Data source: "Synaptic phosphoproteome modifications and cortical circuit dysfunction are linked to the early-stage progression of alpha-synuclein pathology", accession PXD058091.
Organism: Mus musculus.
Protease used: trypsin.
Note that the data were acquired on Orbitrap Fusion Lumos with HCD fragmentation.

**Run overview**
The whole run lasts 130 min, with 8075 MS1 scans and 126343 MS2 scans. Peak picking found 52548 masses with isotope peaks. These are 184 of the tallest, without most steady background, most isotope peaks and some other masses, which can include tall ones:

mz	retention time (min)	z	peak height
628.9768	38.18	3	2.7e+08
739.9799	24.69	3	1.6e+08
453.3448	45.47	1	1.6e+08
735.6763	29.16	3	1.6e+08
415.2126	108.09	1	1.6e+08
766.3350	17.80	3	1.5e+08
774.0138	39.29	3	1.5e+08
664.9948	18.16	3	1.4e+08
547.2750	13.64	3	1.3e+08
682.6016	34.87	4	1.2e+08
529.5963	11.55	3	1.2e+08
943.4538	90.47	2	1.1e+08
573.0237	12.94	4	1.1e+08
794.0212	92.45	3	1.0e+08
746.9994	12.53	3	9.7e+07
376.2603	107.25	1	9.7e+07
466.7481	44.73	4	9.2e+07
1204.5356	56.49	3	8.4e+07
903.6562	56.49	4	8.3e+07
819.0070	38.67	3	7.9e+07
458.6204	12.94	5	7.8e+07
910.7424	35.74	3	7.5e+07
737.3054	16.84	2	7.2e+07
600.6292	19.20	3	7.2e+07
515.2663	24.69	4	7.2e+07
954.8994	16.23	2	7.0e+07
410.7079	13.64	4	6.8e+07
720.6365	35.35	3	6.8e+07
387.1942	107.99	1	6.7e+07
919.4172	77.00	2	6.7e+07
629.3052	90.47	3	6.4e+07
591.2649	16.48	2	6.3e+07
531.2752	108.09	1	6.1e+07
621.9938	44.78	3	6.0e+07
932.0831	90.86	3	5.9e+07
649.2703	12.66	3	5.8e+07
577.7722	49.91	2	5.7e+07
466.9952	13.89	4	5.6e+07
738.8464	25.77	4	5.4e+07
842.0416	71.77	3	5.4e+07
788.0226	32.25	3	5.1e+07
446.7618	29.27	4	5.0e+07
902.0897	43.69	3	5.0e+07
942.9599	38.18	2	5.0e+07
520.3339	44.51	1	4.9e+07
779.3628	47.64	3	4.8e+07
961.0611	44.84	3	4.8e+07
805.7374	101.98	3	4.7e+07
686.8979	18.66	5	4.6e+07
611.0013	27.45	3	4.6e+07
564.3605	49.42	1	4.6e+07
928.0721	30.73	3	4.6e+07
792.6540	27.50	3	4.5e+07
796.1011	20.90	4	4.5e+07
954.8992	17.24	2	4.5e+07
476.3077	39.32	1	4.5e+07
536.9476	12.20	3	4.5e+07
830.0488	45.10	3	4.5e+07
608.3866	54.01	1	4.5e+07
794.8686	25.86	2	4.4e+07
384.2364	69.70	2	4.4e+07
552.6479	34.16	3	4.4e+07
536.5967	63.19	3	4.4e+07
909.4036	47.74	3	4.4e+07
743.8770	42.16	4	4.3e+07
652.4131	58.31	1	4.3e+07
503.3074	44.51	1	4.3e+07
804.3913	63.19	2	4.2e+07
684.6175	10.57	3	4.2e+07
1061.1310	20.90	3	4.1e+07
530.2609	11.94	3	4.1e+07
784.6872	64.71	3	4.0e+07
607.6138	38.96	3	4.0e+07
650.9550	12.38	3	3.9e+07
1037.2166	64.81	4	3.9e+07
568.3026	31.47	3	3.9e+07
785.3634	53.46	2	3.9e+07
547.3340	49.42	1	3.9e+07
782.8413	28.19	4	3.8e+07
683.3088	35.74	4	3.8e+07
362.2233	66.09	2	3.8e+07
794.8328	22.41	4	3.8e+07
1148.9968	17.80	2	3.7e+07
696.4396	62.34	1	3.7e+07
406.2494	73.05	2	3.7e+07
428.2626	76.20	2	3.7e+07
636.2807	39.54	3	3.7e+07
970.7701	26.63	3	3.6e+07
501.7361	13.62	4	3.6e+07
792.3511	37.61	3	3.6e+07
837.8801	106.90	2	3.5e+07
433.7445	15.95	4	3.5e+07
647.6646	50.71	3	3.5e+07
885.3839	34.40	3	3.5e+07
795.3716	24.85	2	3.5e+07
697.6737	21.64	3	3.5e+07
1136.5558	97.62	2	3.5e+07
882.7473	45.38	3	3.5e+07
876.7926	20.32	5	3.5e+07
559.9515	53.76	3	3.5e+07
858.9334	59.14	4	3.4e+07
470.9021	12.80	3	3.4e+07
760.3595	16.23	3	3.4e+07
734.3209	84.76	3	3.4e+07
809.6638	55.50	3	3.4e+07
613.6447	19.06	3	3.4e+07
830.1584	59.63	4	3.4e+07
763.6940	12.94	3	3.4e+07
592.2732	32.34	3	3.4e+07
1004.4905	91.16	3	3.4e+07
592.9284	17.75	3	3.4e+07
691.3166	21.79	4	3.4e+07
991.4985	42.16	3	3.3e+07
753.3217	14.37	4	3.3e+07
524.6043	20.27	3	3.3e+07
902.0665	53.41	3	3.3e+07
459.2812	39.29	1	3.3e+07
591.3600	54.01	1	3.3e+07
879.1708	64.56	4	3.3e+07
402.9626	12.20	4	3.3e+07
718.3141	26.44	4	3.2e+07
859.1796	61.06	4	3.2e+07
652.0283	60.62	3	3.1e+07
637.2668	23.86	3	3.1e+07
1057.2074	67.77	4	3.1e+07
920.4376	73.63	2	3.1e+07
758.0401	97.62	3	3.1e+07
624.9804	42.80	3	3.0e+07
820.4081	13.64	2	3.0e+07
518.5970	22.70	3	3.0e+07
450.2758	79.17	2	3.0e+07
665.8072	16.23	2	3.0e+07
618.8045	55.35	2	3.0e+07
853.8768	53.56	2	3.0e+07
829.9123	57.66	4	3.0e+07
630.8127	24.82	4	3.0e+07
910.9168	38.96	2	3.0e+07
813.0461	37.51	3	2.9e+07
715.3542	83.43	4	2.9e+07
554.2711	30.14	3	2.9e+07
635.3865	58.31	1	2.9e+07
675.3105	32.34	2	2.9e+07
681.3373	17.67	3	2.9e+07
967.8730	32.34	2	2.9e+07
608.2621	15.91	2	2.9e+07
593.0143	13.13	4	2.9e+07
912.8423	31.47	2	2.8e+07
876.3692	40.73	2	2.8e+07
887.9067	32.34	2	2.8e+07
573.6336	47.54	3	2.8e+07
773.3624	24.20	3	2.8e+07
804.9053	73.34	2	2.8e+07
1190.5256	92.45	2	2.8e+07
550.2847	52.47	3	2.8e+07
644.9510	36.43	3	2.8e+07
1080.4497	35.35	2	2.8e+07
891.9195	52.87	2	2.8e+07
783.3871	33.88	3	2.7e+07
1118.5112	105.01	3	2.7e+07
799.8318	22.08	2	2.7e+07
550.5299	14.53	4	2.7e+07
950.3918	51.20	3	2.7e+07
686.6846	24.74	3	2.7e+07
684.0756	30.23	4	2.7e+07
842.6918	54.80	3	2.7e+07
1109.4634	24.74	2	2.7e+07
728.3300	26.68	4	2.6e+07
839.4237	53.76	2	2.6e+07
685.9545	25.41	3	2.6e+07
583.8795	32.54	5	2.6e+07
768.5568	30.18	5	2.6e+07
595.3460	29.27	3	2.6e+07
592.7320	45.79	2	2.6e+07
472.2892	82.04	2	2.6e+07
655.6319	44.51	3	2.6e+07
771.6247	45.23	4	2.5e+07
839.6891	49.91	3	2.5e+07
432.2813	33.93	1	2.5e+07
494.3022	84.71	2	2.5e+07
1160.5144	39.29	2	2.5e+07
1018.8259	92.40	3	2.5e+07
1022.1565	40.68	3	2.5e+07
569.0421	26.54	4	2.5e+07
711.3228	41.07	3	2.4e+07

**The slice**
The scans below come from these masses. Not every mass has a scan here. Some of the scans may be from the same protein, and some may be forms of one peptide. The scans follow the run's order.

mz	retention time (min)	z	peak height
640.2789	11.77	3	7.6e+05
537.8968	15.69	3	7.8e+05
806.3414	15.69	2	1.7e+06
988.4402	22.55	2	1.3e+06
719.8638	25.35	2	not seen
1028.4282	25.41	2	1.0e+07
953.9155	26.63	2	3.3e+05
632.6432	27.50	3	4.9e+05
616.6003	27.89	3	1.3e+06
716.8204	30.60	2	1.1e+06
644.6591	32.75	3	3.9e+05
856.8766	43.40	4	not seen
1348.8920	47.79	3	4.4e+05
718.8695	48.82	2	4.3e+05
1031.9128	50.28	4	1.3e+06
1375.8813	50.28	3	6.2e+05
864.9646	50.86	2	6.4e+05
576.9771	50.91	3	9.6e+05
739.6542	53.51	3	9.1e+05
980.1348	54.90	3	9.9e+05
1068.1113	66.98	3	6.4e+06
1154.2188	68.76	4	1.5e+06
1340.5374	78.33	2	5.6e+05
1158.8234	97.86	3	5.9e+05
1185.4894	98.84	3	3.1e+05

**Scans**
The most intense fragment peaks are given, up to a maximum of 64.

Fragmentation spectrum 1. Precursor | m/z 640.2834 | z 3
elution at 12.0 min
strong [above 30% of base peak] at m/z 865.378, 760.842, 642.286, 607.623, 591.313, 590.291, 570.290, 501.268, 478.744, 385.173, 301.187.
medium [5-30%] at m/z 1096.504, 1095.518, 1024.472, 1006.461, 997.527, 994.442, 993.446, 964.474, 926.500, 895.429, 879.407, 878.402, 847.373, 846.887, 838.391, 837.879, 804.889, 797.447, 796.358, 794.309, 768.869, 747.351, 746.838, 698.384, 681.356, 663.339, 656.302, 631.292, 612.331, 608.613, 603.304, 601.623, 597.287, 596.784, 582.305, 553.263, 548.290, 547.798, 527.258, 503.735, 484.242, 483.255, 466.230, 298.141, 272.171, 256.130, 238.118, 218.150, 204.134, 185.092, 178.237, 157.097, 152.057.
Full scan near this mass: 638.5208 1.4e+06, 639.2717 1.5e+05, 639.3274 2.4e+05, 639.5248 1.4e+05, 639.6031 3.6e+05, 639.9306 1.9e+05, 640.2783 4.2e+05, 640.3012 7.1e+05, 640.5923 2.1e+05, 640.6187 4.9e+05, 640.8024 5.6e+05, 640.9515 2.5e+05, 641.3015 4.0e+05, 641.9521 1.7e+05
Ion assignments: [(204.134, "y2"), (301.187, "y3"), (478.744, "y9++"), (527.258, "b5"), (590.291, "y12-H3PO4++"), (607.623, "precursor-H3PO4+++"), (642.286, "b6"), (656.302, "int(PRGSEE)"), (760.842, "b15-H3PO4++"), (796.358, "b8"), (837.879, "b17-H3PO4++"), (865.378, "b9-H3PO4")]
What it could be: {"GSEPRDPGS[Phospho]PRGSEEPGK": 0.90}
From: Arf-GAP with GTPase, ANK repeat and PH domain-containing protein 2 (Agap2, Q3UHD9)

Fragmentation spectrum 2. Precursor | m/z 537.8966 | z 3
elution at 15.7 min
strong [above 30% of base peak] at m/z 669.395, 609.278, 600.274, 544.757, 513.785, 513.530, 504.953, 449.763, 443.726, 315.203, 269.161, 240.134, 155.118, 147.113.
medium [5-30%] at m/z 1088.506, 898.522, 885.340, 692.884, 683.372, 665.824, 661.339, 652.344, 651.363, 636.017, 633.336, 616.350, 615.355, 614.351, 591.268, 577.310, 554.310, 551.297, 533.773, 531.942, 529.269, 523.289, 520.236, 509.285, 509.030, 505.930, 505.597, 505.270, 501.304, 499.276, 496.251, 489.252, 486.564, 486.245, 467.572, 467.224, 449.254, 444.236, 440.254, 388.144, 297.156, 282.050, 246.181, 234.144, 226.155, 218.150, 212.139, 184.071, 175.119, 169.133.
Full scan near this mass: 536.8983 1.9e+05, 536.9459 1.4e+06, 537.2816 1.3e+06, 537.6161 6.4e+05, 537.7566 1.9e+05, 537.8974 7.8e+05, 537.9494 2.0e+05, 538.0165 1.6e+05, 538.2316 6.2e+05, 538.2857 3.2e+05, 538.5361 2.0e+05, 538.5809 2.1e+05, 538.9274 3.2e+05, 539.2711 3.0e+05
Ion assignments: [(147.113, "y1"), (184.071, "b3-H3PO4"), (218.150, "y2"), (282.050, "b3"), (297.156, "b4-H3PO4"), (315.203, "y3"), (443.726, "y8++"), (523.289, "int(PKEPA)"), (544.757, "y10++"), (600.274, "y11-H2O++"), (609.278, "y11++"), (665.824, "y12++"), (669.395, "y6"), (1088.506, "y10")]
What it could be: {"GGS[Phospho]LESDGC[Carbamidomethyl]PKEPAK": 0.99}
From: Methyl-CpG-binding protein 2 (Mecp2, Q9Z2D6)

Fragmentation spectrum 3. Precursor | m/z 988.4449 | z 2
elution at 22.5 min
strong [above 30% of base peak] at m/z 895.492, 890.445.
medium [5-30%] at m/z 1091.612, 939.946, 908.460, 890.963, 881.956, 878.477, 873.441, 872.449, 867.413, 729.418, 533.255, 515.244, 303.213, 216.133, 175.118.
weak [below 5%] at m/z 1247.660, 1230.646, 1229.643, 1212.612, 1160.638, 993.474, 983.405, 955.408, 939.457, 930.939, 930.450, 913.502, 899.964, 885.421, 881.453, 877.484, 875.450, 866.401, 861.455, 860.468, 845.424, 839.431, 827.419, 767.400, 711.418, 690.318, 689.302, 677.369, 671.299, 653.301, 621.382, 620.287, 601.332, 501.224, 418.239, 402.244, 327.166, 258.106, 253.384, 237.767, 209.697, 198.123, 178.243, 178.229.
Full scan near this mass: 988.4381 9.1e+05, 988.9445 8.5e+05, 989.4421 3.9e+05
Ion assignments: [(258.106, "b3-H2O"), (303.213, "y2"), (418.239, "y3"), (515.244, "b5-H2O"), (533.255, "b5"), (620.287, "b6"), (689.302, "b7-H3PO4"), (711.418, "y6-H2O"), (729.418, "y6"), (866.401, "b16-H3PO4++"), (885.421, "b9-H3PO4"), (895.492, "y8-H3PO4"), (939.457, "precursor-H3PO4++"), (955.408, "a9"), (983.405, "b9"), (993.474, "y8"), (1091.612, "y10-H3PO4")]
What it could be: {"TSSKESS[Phospho]PVPS[Phospho]PTLDRK": 0.95}
From: Spectrin beta chain, non-erythrocytic 1 (Sptbn1, Q62261)

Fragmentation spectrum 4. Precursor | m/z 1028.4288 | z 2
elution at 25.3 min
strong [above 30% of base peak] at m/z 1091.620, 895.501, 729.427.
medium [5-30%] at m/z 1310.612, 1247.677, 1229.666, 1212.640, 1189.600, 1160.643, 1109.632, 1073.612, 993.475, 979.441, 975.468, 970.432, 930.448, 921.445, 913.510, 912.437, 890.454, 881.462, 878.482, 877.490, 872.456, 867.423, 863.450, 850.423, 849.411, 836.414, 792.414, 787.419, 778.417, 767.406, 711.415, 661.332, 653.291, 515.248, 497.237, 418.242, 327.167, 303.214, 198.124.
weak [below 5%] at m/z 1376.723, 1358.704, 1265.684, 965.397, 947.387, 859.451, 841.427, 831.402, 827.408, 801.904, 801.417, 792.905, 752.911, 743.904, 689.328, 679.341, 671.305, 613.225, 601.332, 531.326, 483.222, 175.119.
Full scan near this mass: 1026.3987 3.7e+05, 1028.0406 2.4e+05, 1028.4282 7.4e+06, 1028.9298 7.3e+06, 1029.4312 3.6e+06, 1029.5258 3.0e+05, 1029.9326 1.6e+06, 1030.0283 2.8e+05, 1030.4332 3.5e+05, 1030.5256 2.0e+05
Ion assignments: [(303.214, "y2"), (418.242, "y3"), (515.248, "b5-H3PO4"), (531.326, "y4"), (613.225, "b5"), (711.415, "y6-H2O"), (729.427, "y6"), (801.904, "y14-H3PO4++"), (895.501, "y8-H3PO4"), (965.397, "b9-H3PO4"), (975.468, "y8-H2O"), (979.441, "precursor-H3PO4++"), (993.475, "y8"), (1091.620, "y10-H3PO4"), (1189.600, "y10")]
What it could be: {"TSS[Phospho]KESS[Phospho]PVPS[Phospho]PTLDRK": 0.25, "T[Phospho]SSKESS[Phospho]PVPS[Phospho]PTLDRK": 0.25, "TS[Phospho]SKESS[Phospho]PVPS[Phospho]PTLDRK": 0.20, "TSS[Phospho]KES[Phospho]SPVPS[Phospho]PTLDRK": 0.10}
The doubt is over which residue is modified.
From: Spectrin beta chain, non-erythrocytic 1 (Sptbn1, Q62261), if the peptide is right

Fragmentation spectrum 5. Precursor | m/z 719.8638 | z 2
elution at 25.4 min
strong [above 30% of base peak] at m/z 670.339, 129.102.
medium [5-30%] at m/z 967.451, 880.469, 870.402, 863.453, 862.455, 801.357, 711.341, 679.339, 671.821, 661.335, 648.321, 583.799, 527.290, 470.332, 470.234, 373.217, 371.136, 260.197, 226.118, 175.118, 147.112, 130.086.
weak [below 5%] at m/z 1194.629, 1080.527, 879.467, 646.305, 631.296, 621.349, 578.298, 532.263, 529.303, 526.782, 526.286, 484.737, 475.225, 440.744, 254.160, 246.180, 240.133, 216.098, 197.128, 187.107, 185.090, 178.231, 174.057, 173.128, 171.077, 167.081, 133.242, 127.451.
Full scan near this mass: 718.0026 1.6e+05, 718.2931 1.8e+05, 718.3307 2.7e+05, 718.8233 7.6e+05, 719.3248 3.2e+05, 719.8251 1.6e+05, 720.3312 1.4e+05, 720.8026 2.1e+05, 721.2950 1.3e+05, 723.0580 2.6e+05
Ion assignments: none made
What it could be: unassigned

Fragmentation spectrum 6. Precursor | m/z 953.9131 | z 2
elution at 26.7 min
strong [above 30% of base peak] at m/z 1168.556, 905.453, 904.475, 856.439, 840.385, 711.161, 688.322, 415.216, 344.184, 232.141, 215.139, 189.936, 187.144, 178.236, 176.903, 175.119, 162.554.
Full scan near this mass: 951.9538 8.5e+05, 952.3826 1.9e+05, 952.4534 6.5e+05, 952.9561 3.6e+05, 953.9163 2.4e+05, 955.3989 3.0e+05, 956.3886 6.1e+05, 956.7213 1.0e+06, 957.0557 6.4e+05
Ion assignments: [(175.119, "y1"), (187.144, "a2"), (215.139, "b2"), (232.141, "y2"), (344.184, "b3"), (415.216, "b4"), (688.322, "y6")]
What it could be: {"TLEAKS[Phospho]IQTS[Phospho]PTEEGR": 0.65, "TLEAKSIQT[Phospho]S[Phospho]PTEEGR": 0.15, "TLEAKS[Phospho]IQT[Phospho]SPTEEGR": 0.10}
The doubt is over which residue is modified.
From: Formin-2 (Fmn2, Q9JL04)

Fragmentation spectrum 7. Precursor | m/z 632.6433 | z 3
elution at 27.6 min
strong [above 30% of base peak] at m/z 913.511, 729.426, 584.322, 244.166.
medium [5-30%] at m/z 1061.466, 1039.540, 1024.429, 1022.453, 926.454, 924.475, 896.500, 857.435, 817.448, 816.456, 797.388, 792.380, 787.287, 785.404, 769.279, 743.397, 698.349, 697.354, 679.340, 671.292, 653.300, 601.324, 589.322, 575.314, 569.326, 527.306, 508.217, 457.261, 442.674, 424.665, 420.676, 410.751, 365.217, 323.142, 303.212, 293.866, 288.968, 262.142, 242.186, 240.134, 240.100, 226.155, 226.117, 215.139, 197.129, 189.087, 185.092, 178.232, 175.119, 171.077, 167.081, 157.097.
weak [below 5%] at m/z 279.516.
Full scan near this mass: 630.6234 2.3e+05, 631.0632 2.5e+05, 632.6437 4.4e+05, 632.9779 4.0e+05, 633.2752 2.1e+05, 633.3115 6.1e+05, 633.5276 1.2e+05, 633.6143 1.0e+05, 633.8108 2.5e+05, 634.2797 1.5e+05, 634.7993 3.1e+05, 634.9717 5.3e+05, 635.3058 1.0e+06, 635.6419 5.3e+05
Ion assignments: [(171.077, "b2-H2O"), (189.087, "b2"), (303.212, "y2"), (365.217, "y6++"), (442.674, "b8++"), (457.261, "y8++"), (729.426, "y6"), (769.279, "b7-H2O"), (787.287, "b7"), (816.456, "y7"), (913.511, "y8")]
What it could be: {"TSSKESS[Phospho]PVPSPTLDRK": 0.40, "TSS[Phospho]KESSPVPSPTLDRK": 0.25, "TSSKES[Phospho]SPVPSPTLDRK": 0.10, "TS[Phospho]SKESSPVPSPTLDRK": 0.10}
The doubt is over which residue is modified.
From: Spectrin beta chain, non-erythrocytic 1 (Sptbn1, Q62261)

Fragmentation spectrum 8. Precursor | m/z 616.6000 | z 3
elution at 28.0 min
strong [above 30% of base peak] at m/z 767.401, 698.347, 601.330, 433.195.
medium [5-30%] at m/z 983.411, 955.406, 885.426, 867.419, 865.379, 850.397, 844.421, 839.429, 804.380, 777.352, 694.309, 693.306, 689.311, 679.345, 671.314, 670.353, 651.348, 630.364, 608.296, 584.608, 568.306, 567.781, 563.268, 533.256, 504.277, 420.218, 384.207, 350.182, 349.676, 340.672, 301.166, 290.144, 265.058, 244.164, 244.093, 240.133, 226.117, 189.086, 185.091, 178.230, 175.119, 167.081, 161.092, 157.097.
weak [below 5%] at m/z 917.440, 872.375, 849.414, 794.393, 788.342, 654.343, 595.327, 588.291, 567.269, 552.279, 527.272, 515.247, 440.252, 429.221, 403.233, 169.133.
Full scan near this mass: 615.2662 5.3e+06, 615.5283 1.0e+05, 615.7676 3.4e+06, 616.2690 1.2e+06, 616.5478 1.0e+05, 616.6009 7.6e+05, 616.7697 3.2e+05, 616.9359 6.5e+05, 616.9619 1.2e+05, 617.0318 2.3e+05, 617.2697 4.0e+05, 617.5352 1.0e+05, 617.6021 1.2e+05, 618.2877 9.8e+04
Compared with scan 3, this peptide measures about 128.10 Da lighter. Shared peaks include scan 3's b5 and b9. Moved by the same mass: scan 3's y2 to 175.119 (y1 here), y3 to 290.144 (y2 here), y6 to 601.330 (y5 here), y8 to 865.379 (y7 here).
Ion assignments: [(161.092, "a2"), (175.119, "y1"), (189.086, "b2"), (265.058, "int(S[Phospho]P)"), (290.144, "y2"), (301.166, "y5++"), (384.207, "y7-H3PO4++"), (403.233, "y3"), (433.195, "y7++"), (504.277, "y4"), (515.247, "b5-H2O"), (533.256, "b5"), (601.330, "y5"), (670.353, "y6-H3PO4"), (689.311, "b7-H3PO4"), (767.401, "y7-H3PO4"), (788.342, "b15-H3PO4++"), (865.379, "y7"), (885.426, "b9-H3PO4"), (955.406, "a9"), (983.411, "b9")]
What it could be: {"TSSKESS[Phospho]PVPS[Phospho]PTLDR": 0.80, "TSSKES[Phospho]SPVPS[Phospho]PTLDR": 0.15}
The doubt is over which residue is modified.
From: Spectrin beta chain, non-erythrocytic 1 (Sptbn1, Q62261)

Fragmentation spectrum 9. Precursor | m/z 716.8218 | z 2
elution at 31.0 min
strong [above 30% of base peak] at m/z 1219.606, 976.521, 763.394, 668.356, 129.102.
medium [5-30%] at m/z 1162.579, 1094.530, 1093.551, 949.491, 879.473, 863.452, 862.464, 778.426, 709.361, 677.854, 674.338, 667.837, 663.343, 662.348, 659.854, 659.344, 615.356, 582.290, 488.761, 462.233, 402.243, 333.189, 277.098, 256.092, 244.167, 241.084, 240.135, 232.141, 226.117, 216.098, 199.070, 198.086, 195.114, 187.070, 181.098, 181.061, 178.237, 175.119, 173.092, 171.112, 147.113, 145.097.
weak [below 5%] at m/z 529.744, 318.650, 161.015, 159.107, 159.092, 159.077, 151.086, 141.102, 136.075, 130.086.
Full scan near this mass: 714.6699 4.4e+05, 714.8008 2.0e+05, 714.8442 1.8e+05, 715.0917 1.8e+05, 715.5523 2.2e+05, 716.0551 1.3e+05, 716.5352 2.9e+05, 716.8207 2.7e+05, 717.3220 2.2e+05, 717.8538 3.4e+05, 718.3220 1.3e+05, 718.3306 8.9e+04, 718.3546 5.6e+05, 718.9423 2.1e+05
Ion assignments: [(145.097, "a2"), (173.092, "b2"), (175.119, "y1"), (333.189, "y3"), (462.233, "y4"), (662.348, "y6"), (667.837, "precursor-H3PO4++"), (763.394, "y7"), (862.464, "y8"), (949.491, "y9"), (1093.551, "y11"), (1162.579, "y12-H3PO4")]
What it could be: {"TAS[Phospho]GSSVTSLEGTR": 0.90, "TASGS[Phospho]SVTSLEGTR": 0.10}
The doubt is over which residue is modified.
From: Protein NDRG1 (Ndrg1, Q62433)

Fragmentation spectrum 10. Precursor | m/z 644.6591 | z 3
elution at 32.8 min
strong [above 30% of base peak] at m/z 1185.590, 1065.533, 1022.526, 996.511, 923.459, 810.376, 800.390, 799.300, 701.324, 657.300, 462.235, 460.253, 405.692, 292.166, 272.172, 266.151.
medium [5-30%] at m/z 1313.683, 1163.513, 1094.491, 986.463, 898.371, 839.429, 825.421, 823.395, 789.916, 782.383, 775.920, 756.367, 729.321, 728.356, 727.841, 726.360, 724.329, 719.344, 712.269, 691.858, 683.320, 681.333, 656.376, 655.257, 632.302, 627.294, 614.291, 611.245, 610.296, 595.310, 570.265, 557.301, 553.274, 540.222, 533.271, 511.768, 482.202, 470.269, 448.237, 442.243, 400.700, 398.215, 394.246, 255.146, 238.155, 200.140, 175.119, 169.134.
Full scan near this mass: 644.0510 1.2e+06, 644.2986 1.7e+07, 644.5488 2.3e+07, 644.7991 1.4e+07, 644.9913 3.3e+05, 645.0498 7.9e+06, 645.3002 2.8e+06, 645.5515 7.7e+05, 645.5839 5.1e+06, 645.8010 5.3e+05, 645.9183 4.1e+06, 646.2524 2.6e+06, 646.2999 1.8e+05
Ion assignments: [(175.119, "y1"), (255.146, "y2-NH3"), (272.172, "y2"), (400.700, "b7++"), (442.243, "y4-H2O"), (460.253, "y4"), (728.356, "b13-NH3++"), (782.383, "b7-H2O"), (800.390, "b7"), (986.463, "y9-H2O")]
What it could be: {"LRQGEESKINAMDTSPR": 0.90}
From: 1-phosphatidylinositol 3-phosphate 5-kinase (Pikfyve, Q9Z1T6)

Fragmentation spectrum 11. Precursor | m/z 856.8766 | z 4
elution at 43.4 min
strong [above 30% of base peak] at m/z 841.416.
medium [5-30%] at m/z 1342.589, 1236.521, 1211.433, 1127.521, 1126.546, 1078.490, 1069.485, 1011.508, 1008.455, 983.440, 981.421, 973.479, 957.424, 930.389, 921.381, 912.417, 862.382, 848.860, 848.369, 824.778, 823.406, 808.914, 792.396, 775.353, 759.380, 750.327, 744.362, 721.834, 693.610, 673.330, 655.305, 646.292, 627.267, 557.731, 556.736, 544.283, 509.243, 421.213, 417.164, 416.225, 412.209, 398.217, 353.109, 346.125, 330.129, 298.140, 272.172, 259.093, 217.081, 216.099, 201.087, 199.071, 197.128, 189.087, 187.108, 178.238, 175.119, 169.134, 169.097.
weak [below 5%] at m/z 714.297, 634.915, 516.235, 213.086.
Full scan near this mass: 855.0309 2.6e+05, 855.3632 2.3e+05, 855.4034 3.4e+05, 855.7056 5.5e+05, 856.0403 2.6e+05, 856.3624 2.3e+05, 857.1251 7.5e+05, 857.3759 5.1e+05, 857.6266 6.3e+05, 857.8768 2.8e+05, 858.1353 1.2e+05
Ion assignments: [(169.097, "b2-H2O"), (175.119, "y1"), (187.108, "b2"), (189.087, "int(TS)"), (199.071, "int(SE-H2O)"), (201.087, "int(EA)"), (216.099, "int(SQ)"), (217.081, "int(SE)"), (259.093, "int(EE)"), (272.172, "y2"), (298.140, "b3-H2O"), (330.129, "int(EEA)"), (346.125, "int(SEE)"), (398.217, "y4-H2O"), (412.209, "y8-H2O++"), (416.225, "y4"), (417.164, "int(SEEA)"), (421.213, "y8++"), (516.235, "b5"), (544.283, "y5"), (627.267, "b6-H2O"), (673.330, "y6"), (714.297, "b7-H2O"), (744.362, "y7"), (823.406, "y8-H2O"), (841.416, "y8")]
What it could be: {"VSEEAESQQWDTSKGDQVS[Phospho]QNGLPAEQGSPR": 0.30, "VSEEAESQQWDTS[Phospho]KGDQVSQNGLPAEQGSPR": 0.25, "VSEEAES[Phospho]QQWDTSKGDQVSQNGLPAEQGSPR": 0.20, "VSEEAESQQWDT[Phospho]SKGDQVSQNGLPAEQGSPR": 0.15}
The doubt is over which residue is modified.
From: Spectrin beta chain, non-erythrocytic 1 (Sptbn1, Q62261)

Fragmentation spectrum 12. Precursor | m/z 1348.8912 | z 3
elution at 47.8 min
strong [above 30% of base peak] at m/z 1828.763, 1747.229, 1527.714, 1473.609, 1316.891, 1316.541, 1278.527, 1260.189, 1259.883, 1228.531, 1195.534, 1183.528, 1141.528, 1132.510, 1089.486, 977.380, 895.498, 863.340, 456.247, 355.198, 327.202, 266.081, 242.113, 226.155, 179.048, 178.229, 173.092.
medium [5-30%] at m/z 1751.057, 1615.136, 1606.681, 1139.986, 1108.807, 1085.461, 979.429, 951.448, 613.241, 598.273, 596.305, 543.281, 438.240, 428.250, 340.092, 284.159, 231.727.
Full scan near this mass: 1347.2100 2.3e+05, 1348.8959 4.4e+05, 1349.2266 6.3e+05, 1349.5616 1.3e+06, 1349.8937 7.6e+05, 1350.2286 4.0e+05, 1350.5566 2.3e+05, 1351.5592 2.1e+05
Ion assignments: [(173.092, "b2"), (179.048, "y1"), (242.113, "b3-H3PO4"), (266.081, "y2"), (340.092, "b3"), (355.198, "b4-H3PO4"), (456.247, "b5-H3PO4"), (543.281, "b6-H3PO4"), (863.340, "y7"), (977.380, "y8"), (1089.486, "b21++"), (1141.528, "b23-H3PO4++"), (1527.714, "b16-H3PO4"), (1615.136, "y30-NH3++")]
What it could be: {"TAS[Phospho]LTSASSVDGSRPQPC[Carbamidomethyl]AHSDSSEGMGQVNHTMEVSC[Carbamidomethyl]": 0.75, "T[Phospho]ASLTSASSVDGSRPQPC[Carbamidomethyl]AHSDSSEGMGQVNHTMEVSC[Carbamidomethyl]": 0.05}
The doubt is over which residue is modified.
From: Protein NDRG4 (Ndrg4, Q8BTG7), if the peptide is right

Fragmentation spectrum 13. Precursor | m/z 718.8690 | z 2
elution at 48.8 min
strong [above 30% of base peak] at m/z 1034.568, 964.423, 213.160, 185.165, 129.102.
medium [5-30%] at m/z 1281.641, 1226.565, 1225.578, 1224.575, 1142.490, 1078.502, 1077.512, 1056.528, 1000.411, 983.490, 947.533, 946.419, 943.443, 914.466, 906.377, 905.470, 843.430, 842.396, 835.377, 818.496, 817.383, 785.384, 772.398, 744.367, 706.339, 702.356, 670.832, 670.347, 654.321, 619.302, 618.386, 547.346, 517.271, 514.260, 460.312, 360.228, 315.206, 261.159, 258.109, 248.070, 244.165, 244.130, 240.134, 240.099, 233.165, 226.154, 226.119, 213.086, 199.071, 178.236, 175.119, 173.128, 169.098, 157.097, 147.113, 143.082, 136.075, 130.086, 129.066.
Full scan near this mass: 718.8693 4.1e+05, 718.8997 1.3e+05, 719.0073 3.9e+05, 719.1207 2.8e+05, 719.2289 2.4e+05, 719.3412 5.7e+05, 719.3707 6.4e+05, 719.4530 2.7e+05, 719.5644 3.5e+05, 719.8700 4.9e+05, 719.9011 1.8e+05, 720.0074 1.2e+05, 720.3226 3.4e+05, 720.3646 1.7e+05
Ion assignments: [(129.102, "y1-H2O"), (130.086, "y1-NH3"), (147.113, "y1"), (185.165, "a2"), (213.160, "b2"), (360.228, "b3"), (514.260, "y4-H2O"), (619.302, "y5"), (706.339, "y6"), (835.377, "y7"), (905.470, "b8"), (946.419, "y8-H2O"), (964.423, "y8"), (1077.512, "y9"), (1224.575, "y10"), (1225.578, "y10 iso1")]
What it could be: {"IVFLEESSQQEK": 0.99}
From: Guanine deaminase (Gda, Q9R111)
Apparently also in the isolation window: GVSC[Carbamidomethyl]SEVTASSLIK (2+), giving b2 157.097, b3 244.130, y4 460.312, y5 547.346, y6 618.386, y8 818.496, y10 1034.568, y12 1281.641

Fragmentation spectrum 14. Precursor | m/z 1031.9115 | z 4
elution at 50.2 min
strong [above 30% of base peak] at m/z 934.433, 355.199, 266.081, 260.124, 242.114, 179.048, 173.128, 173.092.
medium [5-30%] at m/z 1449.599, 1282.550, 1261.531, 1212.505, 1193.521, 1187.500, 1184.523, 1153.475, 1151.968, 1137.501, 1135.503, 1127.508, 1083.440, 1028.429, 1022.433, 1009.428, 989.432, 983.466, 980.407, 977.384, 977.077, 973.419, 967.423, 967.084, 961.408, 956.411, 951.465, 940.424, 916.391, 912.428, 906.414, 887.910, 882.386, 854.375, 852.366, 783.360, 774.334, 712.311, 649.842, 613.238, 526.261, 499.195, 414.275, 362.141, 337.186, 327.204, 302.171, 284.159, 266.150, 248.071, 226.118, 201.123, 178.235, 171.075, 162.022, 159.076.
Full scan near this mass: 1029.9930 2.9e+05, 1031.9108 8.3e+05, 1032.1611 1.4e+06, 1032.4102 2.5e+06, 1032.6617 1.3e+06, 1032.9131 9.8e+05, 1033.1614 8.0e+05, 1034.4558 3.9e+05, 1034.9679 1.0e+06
Ion assignments: none made
What it could be: unknown

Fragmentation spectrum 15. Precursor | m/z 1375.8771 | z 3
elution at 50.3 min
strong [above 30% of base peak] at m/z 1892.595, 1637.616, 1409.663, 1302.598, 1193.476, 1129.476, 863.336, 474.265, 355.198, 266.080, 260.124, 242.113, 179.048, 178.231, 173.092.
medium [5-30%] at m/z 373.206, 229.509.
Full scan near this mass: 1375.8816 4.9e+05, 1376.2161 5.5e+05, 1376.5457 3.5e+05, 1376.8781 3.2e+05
Ion assignments: none made
What it could be: none found

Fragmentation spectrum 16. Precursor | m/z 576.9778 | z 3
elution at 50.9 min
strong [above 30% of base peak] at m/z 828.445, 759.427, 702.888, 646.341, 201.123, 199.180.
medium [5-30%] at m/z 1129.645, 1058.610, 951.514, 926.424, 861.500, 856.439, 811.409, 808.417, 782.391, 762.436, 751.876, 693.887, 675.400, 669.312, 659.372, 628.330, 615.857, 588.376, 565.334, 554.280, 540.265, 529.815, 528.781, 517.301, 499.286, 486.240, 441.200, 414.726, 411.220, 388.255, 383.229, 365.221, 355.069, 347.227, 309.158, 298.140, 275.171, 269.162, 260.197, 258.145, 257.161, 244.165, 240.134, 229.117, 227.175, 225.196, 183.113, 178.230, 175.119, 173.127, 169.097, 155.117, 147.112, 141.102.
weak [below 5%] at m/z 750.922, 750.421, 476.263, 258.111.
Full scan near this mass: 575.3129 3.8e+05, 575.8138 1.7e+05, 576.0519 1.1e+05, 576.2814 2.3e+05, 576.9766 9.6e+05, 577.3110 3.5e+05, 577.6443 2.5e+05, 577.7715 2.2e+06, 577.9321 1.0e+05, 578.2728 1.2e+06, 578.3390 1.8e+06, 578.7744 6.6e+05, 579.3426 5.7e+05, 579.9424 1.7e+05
Ion assignments: [(147.112, "y1"), (173.127, "int(LS-CO)"), (183.113, "int(LS-H2O)"), (199.180, "a2"), (201.123, "int(LS)"), (227.175, "b2"), (240.134, "int(GLS-H2O)"), (258.145, "int(GLS)"), (260.197, "y2"), (347.227, "y3"), (383.229, "b4-H2O"), (529.815, "y11-H3PO4++"), (565.334, "y12-H3PO4++"), (588.376, "y6"), (615.857, "y13-H3PO4++"), (659.372, "y14-H3PO4++"), (675.400, "y7"), (702.888, "y15-H3PO4++"), (751.876, "y15++"), (759.427, "y16-H3PO4++"), (762.436, "y8"), (808.417, "y16++"), (861.500, "y9"), (1058.610, "y11-H3PO4"), (1129.645, "y12-H3PO4")]
What it could be: {"ILSSTAS[Phospho]KVSSAGLSLK": 0.99}
From: Alpha-internexin (Ina, P46660)

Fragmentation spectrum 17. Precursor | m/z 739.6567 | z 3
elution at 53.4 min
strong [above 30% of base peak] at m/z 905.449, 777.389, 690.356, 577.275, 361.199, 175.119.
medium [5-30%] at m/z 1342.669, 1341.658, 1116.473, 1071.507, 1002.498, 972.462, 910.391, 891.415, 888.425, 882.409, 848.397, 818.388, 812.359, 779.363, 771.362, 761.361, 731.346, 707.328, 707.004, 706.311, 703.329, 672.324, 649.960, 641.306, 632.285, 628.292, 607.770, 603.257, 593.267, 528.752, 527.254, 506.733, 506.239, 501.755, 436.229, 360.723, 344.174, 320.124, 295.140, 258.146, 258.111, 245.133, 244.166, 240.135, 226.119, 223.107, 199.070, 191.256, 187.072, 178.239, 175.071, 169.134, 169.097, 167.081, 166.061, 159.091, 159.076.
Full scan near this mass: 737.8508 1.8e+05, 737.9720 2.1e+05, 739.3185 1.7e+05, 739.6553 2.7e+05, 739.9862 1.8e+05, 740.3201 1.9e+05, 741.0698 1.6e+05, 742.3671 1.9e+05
Ion assignments: [(159.091, "imm(W)"), (175.071, "b2"), (175.119, "y1"), (226.119, "int(PQ)"), (320.124, "b3-H2O"), (344.174, "y2-NH3"), (361.199, "y2"), (501.755, "y8++"), (577.275, "y4"), (690.356, "y5"), (777.389, "y6"), (888.425, "y7-NH3"), (905.449, "y7"), (972.462, "y18-H3PO4++"), (1002.498, "y8"), (1116.473, "b12-H3PO4"), (1341.658, "y13-H3PO4"), (1342.669, "y13-H3PO4 iso1")]
What it could be: {"SSYSSQHGGGVS[Phospho]PQSLSEWR picked at isotope +1": 0.95}
From: Membrane-associated phosphatidylinositol transfer protein 1 (Pitpnm1, O35954)

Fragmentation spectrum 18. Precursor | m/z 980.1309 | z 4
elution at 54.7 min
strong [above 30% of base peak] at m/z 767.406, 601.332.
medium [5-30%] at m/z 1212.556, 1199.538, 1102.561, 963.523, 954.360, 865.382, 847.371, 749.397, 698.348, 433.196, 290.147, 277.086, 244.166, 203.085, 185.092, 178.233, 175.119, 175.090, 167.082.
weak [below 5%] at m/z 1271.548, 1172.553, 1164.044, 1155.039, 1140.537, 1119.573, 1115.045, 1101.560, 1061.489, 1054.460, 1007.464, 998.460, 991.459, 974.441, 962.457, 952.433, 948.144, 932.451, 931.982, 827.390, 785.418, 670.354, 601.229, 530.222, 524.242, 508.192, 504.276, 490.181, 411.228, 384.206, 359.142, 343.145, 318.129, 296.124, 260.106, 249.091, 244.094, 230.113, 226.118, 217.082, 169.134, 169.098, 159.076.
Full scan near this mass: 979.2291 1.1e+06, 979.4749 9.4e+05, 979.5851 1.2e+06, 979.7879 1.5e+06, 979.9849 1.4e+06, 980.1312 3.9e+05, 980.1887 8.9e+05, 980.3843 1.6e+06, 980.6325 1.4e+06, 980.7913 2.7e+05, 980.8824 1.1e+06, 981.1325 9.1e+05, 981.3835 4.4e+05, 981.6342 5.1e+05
Ion assignments: [(159.076, "int(GT)"), (175.090, "a2"), (175.119, "y1"), (203.085, "b2"), (217.082, "int(SE)"), (230.113, "int(AGT)"), (249.091, "int(TM[Oxidation])"), (260.106, "b3"), (277.086, "int(M[Oxidation]E)"), (290.147, "y2"), (318.129, "int(ETS)"), (343.145, "b4-H2O"), (384.206, "y7-H3PO4++"), (433.196, "y7++"), (490.181, "b5-H2O"), (504.276, "y4"), (508.192, "b5"), (601.332, "y5"), (670.354, "y6-H3PO4"), (767.406, "y7-H3PO4"), (847.371, "y7-H2O"), (865.382, "y7"), (954.360, "b9"), (963.523, "y9-H3PO4"), (1061.489, "y9")]
What it could be: {"MAGTM[Oxidation]ETSEMVNGAAEQRTS[Phospho]S[Phospho]KESS[Phospho]PVPS[Phospho]PTLDR": 0.30, "MAGTM[Oxidation]ETSEMVNGAAEQRT[Phospho]SS[Phospho]KESS[Phospho]PVPS[Phospho]PTLDR": 0.15, "MAGTM[Oxidation]ETSEMVNGAAEQRT[Phospho]S[Phospho]SKESS[Phospho]PVPS[Phospho]PTLDR": 0.15, "MAGTM[Oxidation]ETSEMVNGAAEQRTS[Phospho]S[Phospho]KES[Phospho]SPVPS[Phospho]PTLDR": 0.05}
The doubt is over which residue is modified.
From: Spectrin beta chain, non-erythrocytic 1 (Sptbn1, Q62261), if the peptide is right

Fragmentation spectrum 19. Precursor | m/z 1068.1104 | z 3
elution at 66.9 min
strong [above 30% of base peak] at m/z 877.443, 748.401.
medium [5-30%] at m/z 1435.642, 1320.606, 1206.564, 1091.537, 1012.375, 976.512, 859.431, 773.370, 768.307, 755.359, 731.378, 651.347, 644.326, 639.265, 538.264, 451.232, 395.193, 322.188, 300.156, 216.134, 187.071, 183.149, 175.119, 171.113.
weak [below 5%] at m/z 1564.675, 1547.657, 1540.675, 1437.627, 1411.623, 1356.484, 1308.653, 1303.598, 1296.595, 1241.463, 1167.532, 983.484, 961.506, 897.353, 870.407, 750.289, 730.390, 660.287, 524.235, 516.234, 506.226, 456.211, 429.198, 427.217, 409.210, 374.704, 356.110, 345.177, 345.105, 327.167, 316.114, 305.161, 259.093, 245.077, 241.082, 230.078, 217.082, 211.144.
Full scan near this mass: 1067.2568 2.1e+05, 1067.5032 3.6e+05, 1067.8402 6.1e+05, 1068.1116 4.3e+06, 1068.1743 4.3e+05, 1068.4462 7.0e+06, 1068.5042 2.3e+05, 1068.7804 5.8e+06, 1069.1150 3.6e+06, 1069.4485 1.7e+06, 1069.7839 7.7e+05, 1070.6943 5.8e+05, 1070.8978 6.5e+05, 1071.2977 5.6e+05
Ion assignments: [(171.113, "b2"), (175.119, "y1"), (183.149, "int(PL-CO)"), (187.071, "int(GE)"), (211.144, "int(PL)"), (216.134, "int(SK)"), (217.082, "int(ES)"), (230.078, "int(DN)"), (241.082, "int(EE-H2O)"), (245.077, "int(DE)"), (259.093, "int(EE)"), (300.156, "b3"), (305.161, "y2-NH3"), (316.114, "int(GEE)"), (322.188, "y2"), (327.167, "int(ESK-H2O)"), (345.105, "int(DND)"), (345.177, "int(ESK)"), (374.704, "y6++"), (427.217, "int(EPIS)"), (429.198, "b4"), (451.232, "y3"), (516.234, "b5"), (538.264, "y4"), (644.326, "b6"), (651.347, "y5"), (730.390, "y6-H2O"), (731.378, "y6-NH3"), (748.401, "y6"), (755.359, "b7-H2O"), (773.370, "b7"), (859.431, "y7-H2O"), (877.443, "y7"), (976.512, "y8"), (1091.537, "y9"), (1206.564, "y10"), (1296.595, "b12-H3PO4"), (1320.606, "y11"), (1411.623, "b13-H3PO4"), (1435.642, "y12"), (1540.675, "b14-H3PO4"), (1547.657, "y13-NH3"), (1564.675, "y13")]
What it could be: {"LGEESKEPLS[Phospho]DEDEEDNDDVEPISEFR": 0.99}
From: Methylosome subunit pICln (Clns1a, Q923F1)

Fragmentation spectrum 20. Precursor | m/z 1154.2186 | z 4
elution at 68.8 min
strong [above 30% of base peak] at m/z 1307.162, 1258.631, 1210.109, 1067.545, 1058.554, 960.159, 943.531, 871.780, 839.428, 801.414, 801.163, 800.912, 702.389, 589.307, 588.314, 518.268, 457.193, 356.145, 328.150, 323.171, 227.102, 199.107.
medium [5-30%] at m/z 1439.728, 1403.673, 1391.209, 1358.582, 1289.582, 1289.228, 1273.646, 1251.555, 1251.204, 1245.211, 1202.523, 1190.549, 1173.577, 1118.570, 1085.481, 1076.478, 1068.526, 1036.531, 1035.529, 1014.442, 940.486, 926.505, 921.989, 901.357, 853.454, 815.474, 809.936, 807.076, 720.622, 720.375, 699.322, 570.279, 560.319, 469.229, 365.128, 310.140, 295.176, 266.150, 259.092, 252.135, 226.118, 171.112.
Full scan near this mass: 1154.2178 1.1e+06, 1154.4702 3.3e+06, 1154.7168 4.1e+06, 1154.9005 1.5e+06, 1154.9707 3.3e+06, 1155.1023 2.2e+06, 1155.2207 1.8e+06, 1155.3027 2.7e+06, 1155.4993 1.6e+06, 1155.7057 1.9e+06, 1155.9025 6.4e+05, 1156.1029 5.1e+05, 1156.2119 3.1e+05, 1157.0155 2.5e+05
Ion assignments: [(171.112, "a2"), (199.107, "b2"), (310.140, "b3-H2O"), (328.150, "b3"), (356.145, "int(PEE)"), (457.193, "b4"), (469.229, "int(PEEL)"), (518.268, "y5"), (570.279, "b5"), (589.307, "y6"), (699.322, "b6"), (702.389, "y7"), (815.474, "y8"), (926.505, "y9-NH3"), (943.531, "y9"), (1058.554, "y10"), (1173.577, "y11"), (1403.673, "y13")]
What it could be: {"TPEELEDDS[Phospho]DFEQEDYDVRS[Phospho]RTS[Phospho]VQTEDDQLIAGQSAR": 0.15, "TPEELEDDS[Phospho]DFEQEDY[Phospho]DVRSRTS[Phospho]VQTEDDQLIAGQSAR": 0.15, "TPEELEDDS[Phospho]DFEQEDY[Phospho]DVRS[Phospho]RTSVQTEDDQLIAGQSAR": 0.10, "TPEELEDDS[Phospho]DFEQEDYDVRSRT[Phospho]S[Phospho]VQTEDDQLIAGQSAR": 0.10}
The doubt is over which residue is modified.
From: Catenin alpha-2 (Ctnna2, Q61301), if the peptide is right

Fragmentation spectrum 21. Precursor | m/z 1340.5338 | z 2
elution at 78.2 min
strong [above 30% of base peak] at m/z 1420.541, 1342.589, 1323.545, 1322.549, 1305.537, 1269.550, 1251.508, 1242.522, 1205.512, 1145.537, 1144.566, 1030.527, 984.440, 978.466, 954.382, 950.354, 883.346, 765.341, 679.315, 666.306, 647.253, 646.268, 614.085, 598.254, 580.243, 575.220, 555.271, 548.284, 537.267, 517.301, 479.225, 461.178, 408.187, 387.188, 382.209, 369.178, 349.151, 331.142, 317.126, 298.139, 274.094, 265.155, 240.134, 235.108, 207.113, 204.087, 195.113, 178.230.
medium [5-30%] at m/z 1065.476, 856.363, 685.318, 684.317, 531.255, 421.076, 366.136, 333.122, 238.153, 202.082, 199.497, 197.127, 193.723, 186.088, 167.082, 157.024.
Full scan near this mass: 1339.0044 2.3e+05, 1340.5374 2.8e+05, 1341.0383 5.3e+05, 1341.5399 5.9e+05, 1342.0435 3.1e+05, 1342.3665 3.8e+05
Ion assignments: [(240.134, "b2-H2O"), (265.155, "y2"), (298.139, "int(EPA)"), (317.126, "int(NAM)"), (331.142, "int(NSF-H2O)"), (333.122, "int(MNS)"), (349.151, "int(NSF)"), (369.178, "b3-H2O"), (382.209, "int(PVNA)"), (387.188, "b3"), (461.178, "int(PS[Phospho]PV)"), (537.267, "b5-H2O"), (555.271, "b5"), (575.220, "int(PS[Phospho]PVN)"), (580.243, "y5-NH3"), (666.306, "b6-H2O"), (684.317, "b6"), (978.466, "y9"), (984.440, "b9"), (1144.566, "y11-H3PO4"), (1242.522, "y11"), (1420.541, "b13-H2O")]
What it could be: {"EKEPAEGNESS[Phospho]EAPS[Phospho]PVNAMNSFV": 0.35, "EKEPAEGNES[Phospho]SEAPS[Phospho]PVNAMNSFV": 0.30, "EKEPAEGNES[Phospho]S[Phospho]EAPSPVNAMNSFV": 0.25}
The doubt is over which residue is modified.
From: Neuronal cell adhesion molecule (Nrcam, Q810U4)

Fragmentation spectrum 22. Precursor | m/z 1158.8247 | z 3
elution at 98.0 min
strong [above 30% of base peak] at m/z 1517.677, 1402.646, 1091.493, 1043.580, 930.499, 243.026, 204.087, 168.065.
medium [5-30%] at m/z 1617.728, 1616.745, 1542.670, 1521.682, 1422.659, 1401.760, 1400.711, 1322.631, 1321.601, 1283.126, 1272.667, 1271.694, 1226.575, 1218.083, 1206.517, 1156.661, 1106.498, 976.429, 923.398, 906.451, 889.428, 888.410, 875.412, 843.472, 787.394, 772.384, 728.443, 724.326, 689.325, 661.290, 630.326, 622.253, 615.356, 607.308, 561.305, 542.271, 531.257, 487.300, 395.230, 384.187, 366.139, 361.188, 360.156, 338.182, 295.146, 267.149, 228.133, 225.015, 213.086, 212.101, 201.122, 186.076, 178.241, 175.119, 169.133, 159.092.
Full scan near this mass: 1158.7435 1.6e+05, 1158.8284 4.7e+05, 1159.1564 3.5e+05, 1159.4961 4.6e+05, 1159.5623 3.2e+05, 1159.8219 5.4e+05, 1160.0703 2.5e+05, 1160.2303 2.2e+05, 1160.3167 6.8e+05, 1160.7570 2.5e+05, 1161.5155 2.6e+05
Ion assignments: [(175.119, "y1"), (487.300, "y4"), (615.356, "y5"), (728.443, "y6"), (843.472, "y7"), (906.451, "y16-H2O++"), (930.499, "y8"), (1043.580, "y9"), (1156.661, "y10"), (1271.694, "y11"), (1322.631, "y22++"), (1400.711, "y12")]
What it could be: {"TS[Phospho]SGSDTDIYS[Phospho]FHSATEQEDLLSDIQQAIR": 0.05, "TS[Phospho]SGSDTDIYSFHS[Phospho]ATEQEDLLSDIQQAIR": 0.05, "TSSGS[Phospho]DTDIYS[Phospho]FHSATEQEDLLSDIQQAIR": 0.05, "T[Phospho]SSGSDTDIYS[Phospho]FHSATEQEDLLSDIQQAIR": 0.05}
The doubt is over which residue is modified.
From: Formin-2 (Fmn2, Q9JL04), if the peptide is right

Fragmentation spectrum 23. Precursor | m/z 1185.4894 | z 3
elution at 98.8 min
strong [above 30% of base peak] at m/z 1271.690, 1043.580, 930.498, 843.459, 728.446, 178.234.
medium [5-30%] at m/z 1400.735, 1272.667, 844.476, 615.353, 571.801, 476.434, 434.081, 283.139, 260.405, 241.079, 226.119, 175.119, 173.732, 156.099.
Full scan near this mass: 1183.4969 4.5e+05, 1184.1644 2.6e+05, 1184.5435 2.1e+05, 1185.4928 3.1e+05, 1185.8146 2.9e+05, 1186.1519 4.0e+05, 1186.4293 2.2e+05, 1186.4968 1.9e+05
Ion assignments: none made
What it could be: not identified

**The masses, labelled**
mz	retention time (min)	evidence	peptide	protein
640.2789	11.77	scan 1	GSEPRDPGS[Phospho]PRGSEEPGK	Agap2
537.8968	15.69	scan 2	GGS[Phospho]LESDGC[Carbamidomethyl]PKEPAK	Mecp2
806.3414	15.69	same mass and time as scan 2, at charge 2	GGS[Phospho]LESDGC[Carbamidomethyl]PKEPAK	Mecp2
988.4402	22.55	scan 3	TSSKESS[Phospho]PVPS[Phospho]PTLDRK	Sptbn1
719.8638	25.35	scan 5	unknown	-
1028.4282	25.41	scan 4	TSS[Phospho]KESS[Phospho]PVPS[Phospho]PTLDRK (only a guess)	Sptbn1, if the peptide is right
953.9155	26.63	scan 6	TLEAKS[Phospho]IQTS[Phospho]PTEEGR (site uncertain)	Fmn2
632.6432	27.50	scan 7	TSSKESS[Phospho]PVPSPTLDRK (site uncertain)	Sptbn1
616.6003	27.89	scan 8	TSSKESS[Phospho]PVPS[Phospho]PTLDR (site uncertain)	Sptbn1
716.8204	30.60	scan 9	TAS[Phospho]GSSVTSLEGTR (site uncertain)	Ndrg1
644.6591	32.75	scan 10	LRQGEESKINAMDTSPR	Pikfyve
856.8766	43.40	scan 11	VSEEAESQQWDTSKGDQVS[Phospho]QNGLPAEQGSPR (site uncertain)	Sptbn1
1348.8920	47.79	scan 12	TAS[Phospho]LTSASSVDGSRPQPC[Carbamidomethyl]AHSDSSEGMGQVNHTMEVSC[Carbamidomethyl] (uncertain)	Ndrg4, if the peptide is right
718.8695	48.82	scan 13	IVFLEESSQQEK	Gda
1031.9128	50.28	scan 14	unknown	-
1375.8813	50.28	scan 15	unknown	-
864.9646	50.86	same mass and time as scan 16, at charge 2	ILSSTAS[Phospho]KVSSAGLSLK	Ina
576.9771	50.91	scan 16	ILSSTAS[Phospho]KVSSAGLSLK	Ina
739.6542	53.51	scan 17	SSYSSQHGGGVS[Phospho]PQSLSEWR picked at isotope +1	Pitpnm1
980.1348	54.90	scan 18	MAGTM[Oxidation]ETSEMVNGAAEQRTS[Phospho]S[Phospho]KESS[Phospho]PVPS[Phospho]PTLDR (only a guess)	Sptbn1, if the peptide is right
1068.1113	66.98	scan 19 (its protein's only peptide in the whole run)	LGEESKEPLS[Phospho]DEDEEDNDDVEPISEFR	Clns1a (rests on one peptide)
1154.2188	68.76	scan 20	TPEELEDDS[Phospho]DFEQEDYDVRS[Phospho]RTS[Phospho]VQTEDDQLIAGQSAR (only a guess)	Ctnna2, if the peptide is right
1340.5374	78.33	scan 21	EKEPAEGNESS[Phospho]EAPS[Phospho]PVNAMNSFV (site uncertain)	Nrcam
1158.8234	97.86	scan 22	TS[Phospho]SGSDTDIYS[Phospho]FHSATEQEDLLSDIQQAIR (only a guess)	Fmn2, if the peptide is right
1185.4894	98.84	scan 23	unknown	-

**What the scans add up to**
- Scans 3, 7, 8 and 11: 3 peptides of Spectrin beta chain, non-erythrocytic 1 (Sptbn1, Q62261). These scans cover residues 2109-2139 and 2158-2174 of its 2363 residues. Scans 4 and 18 may belong here too.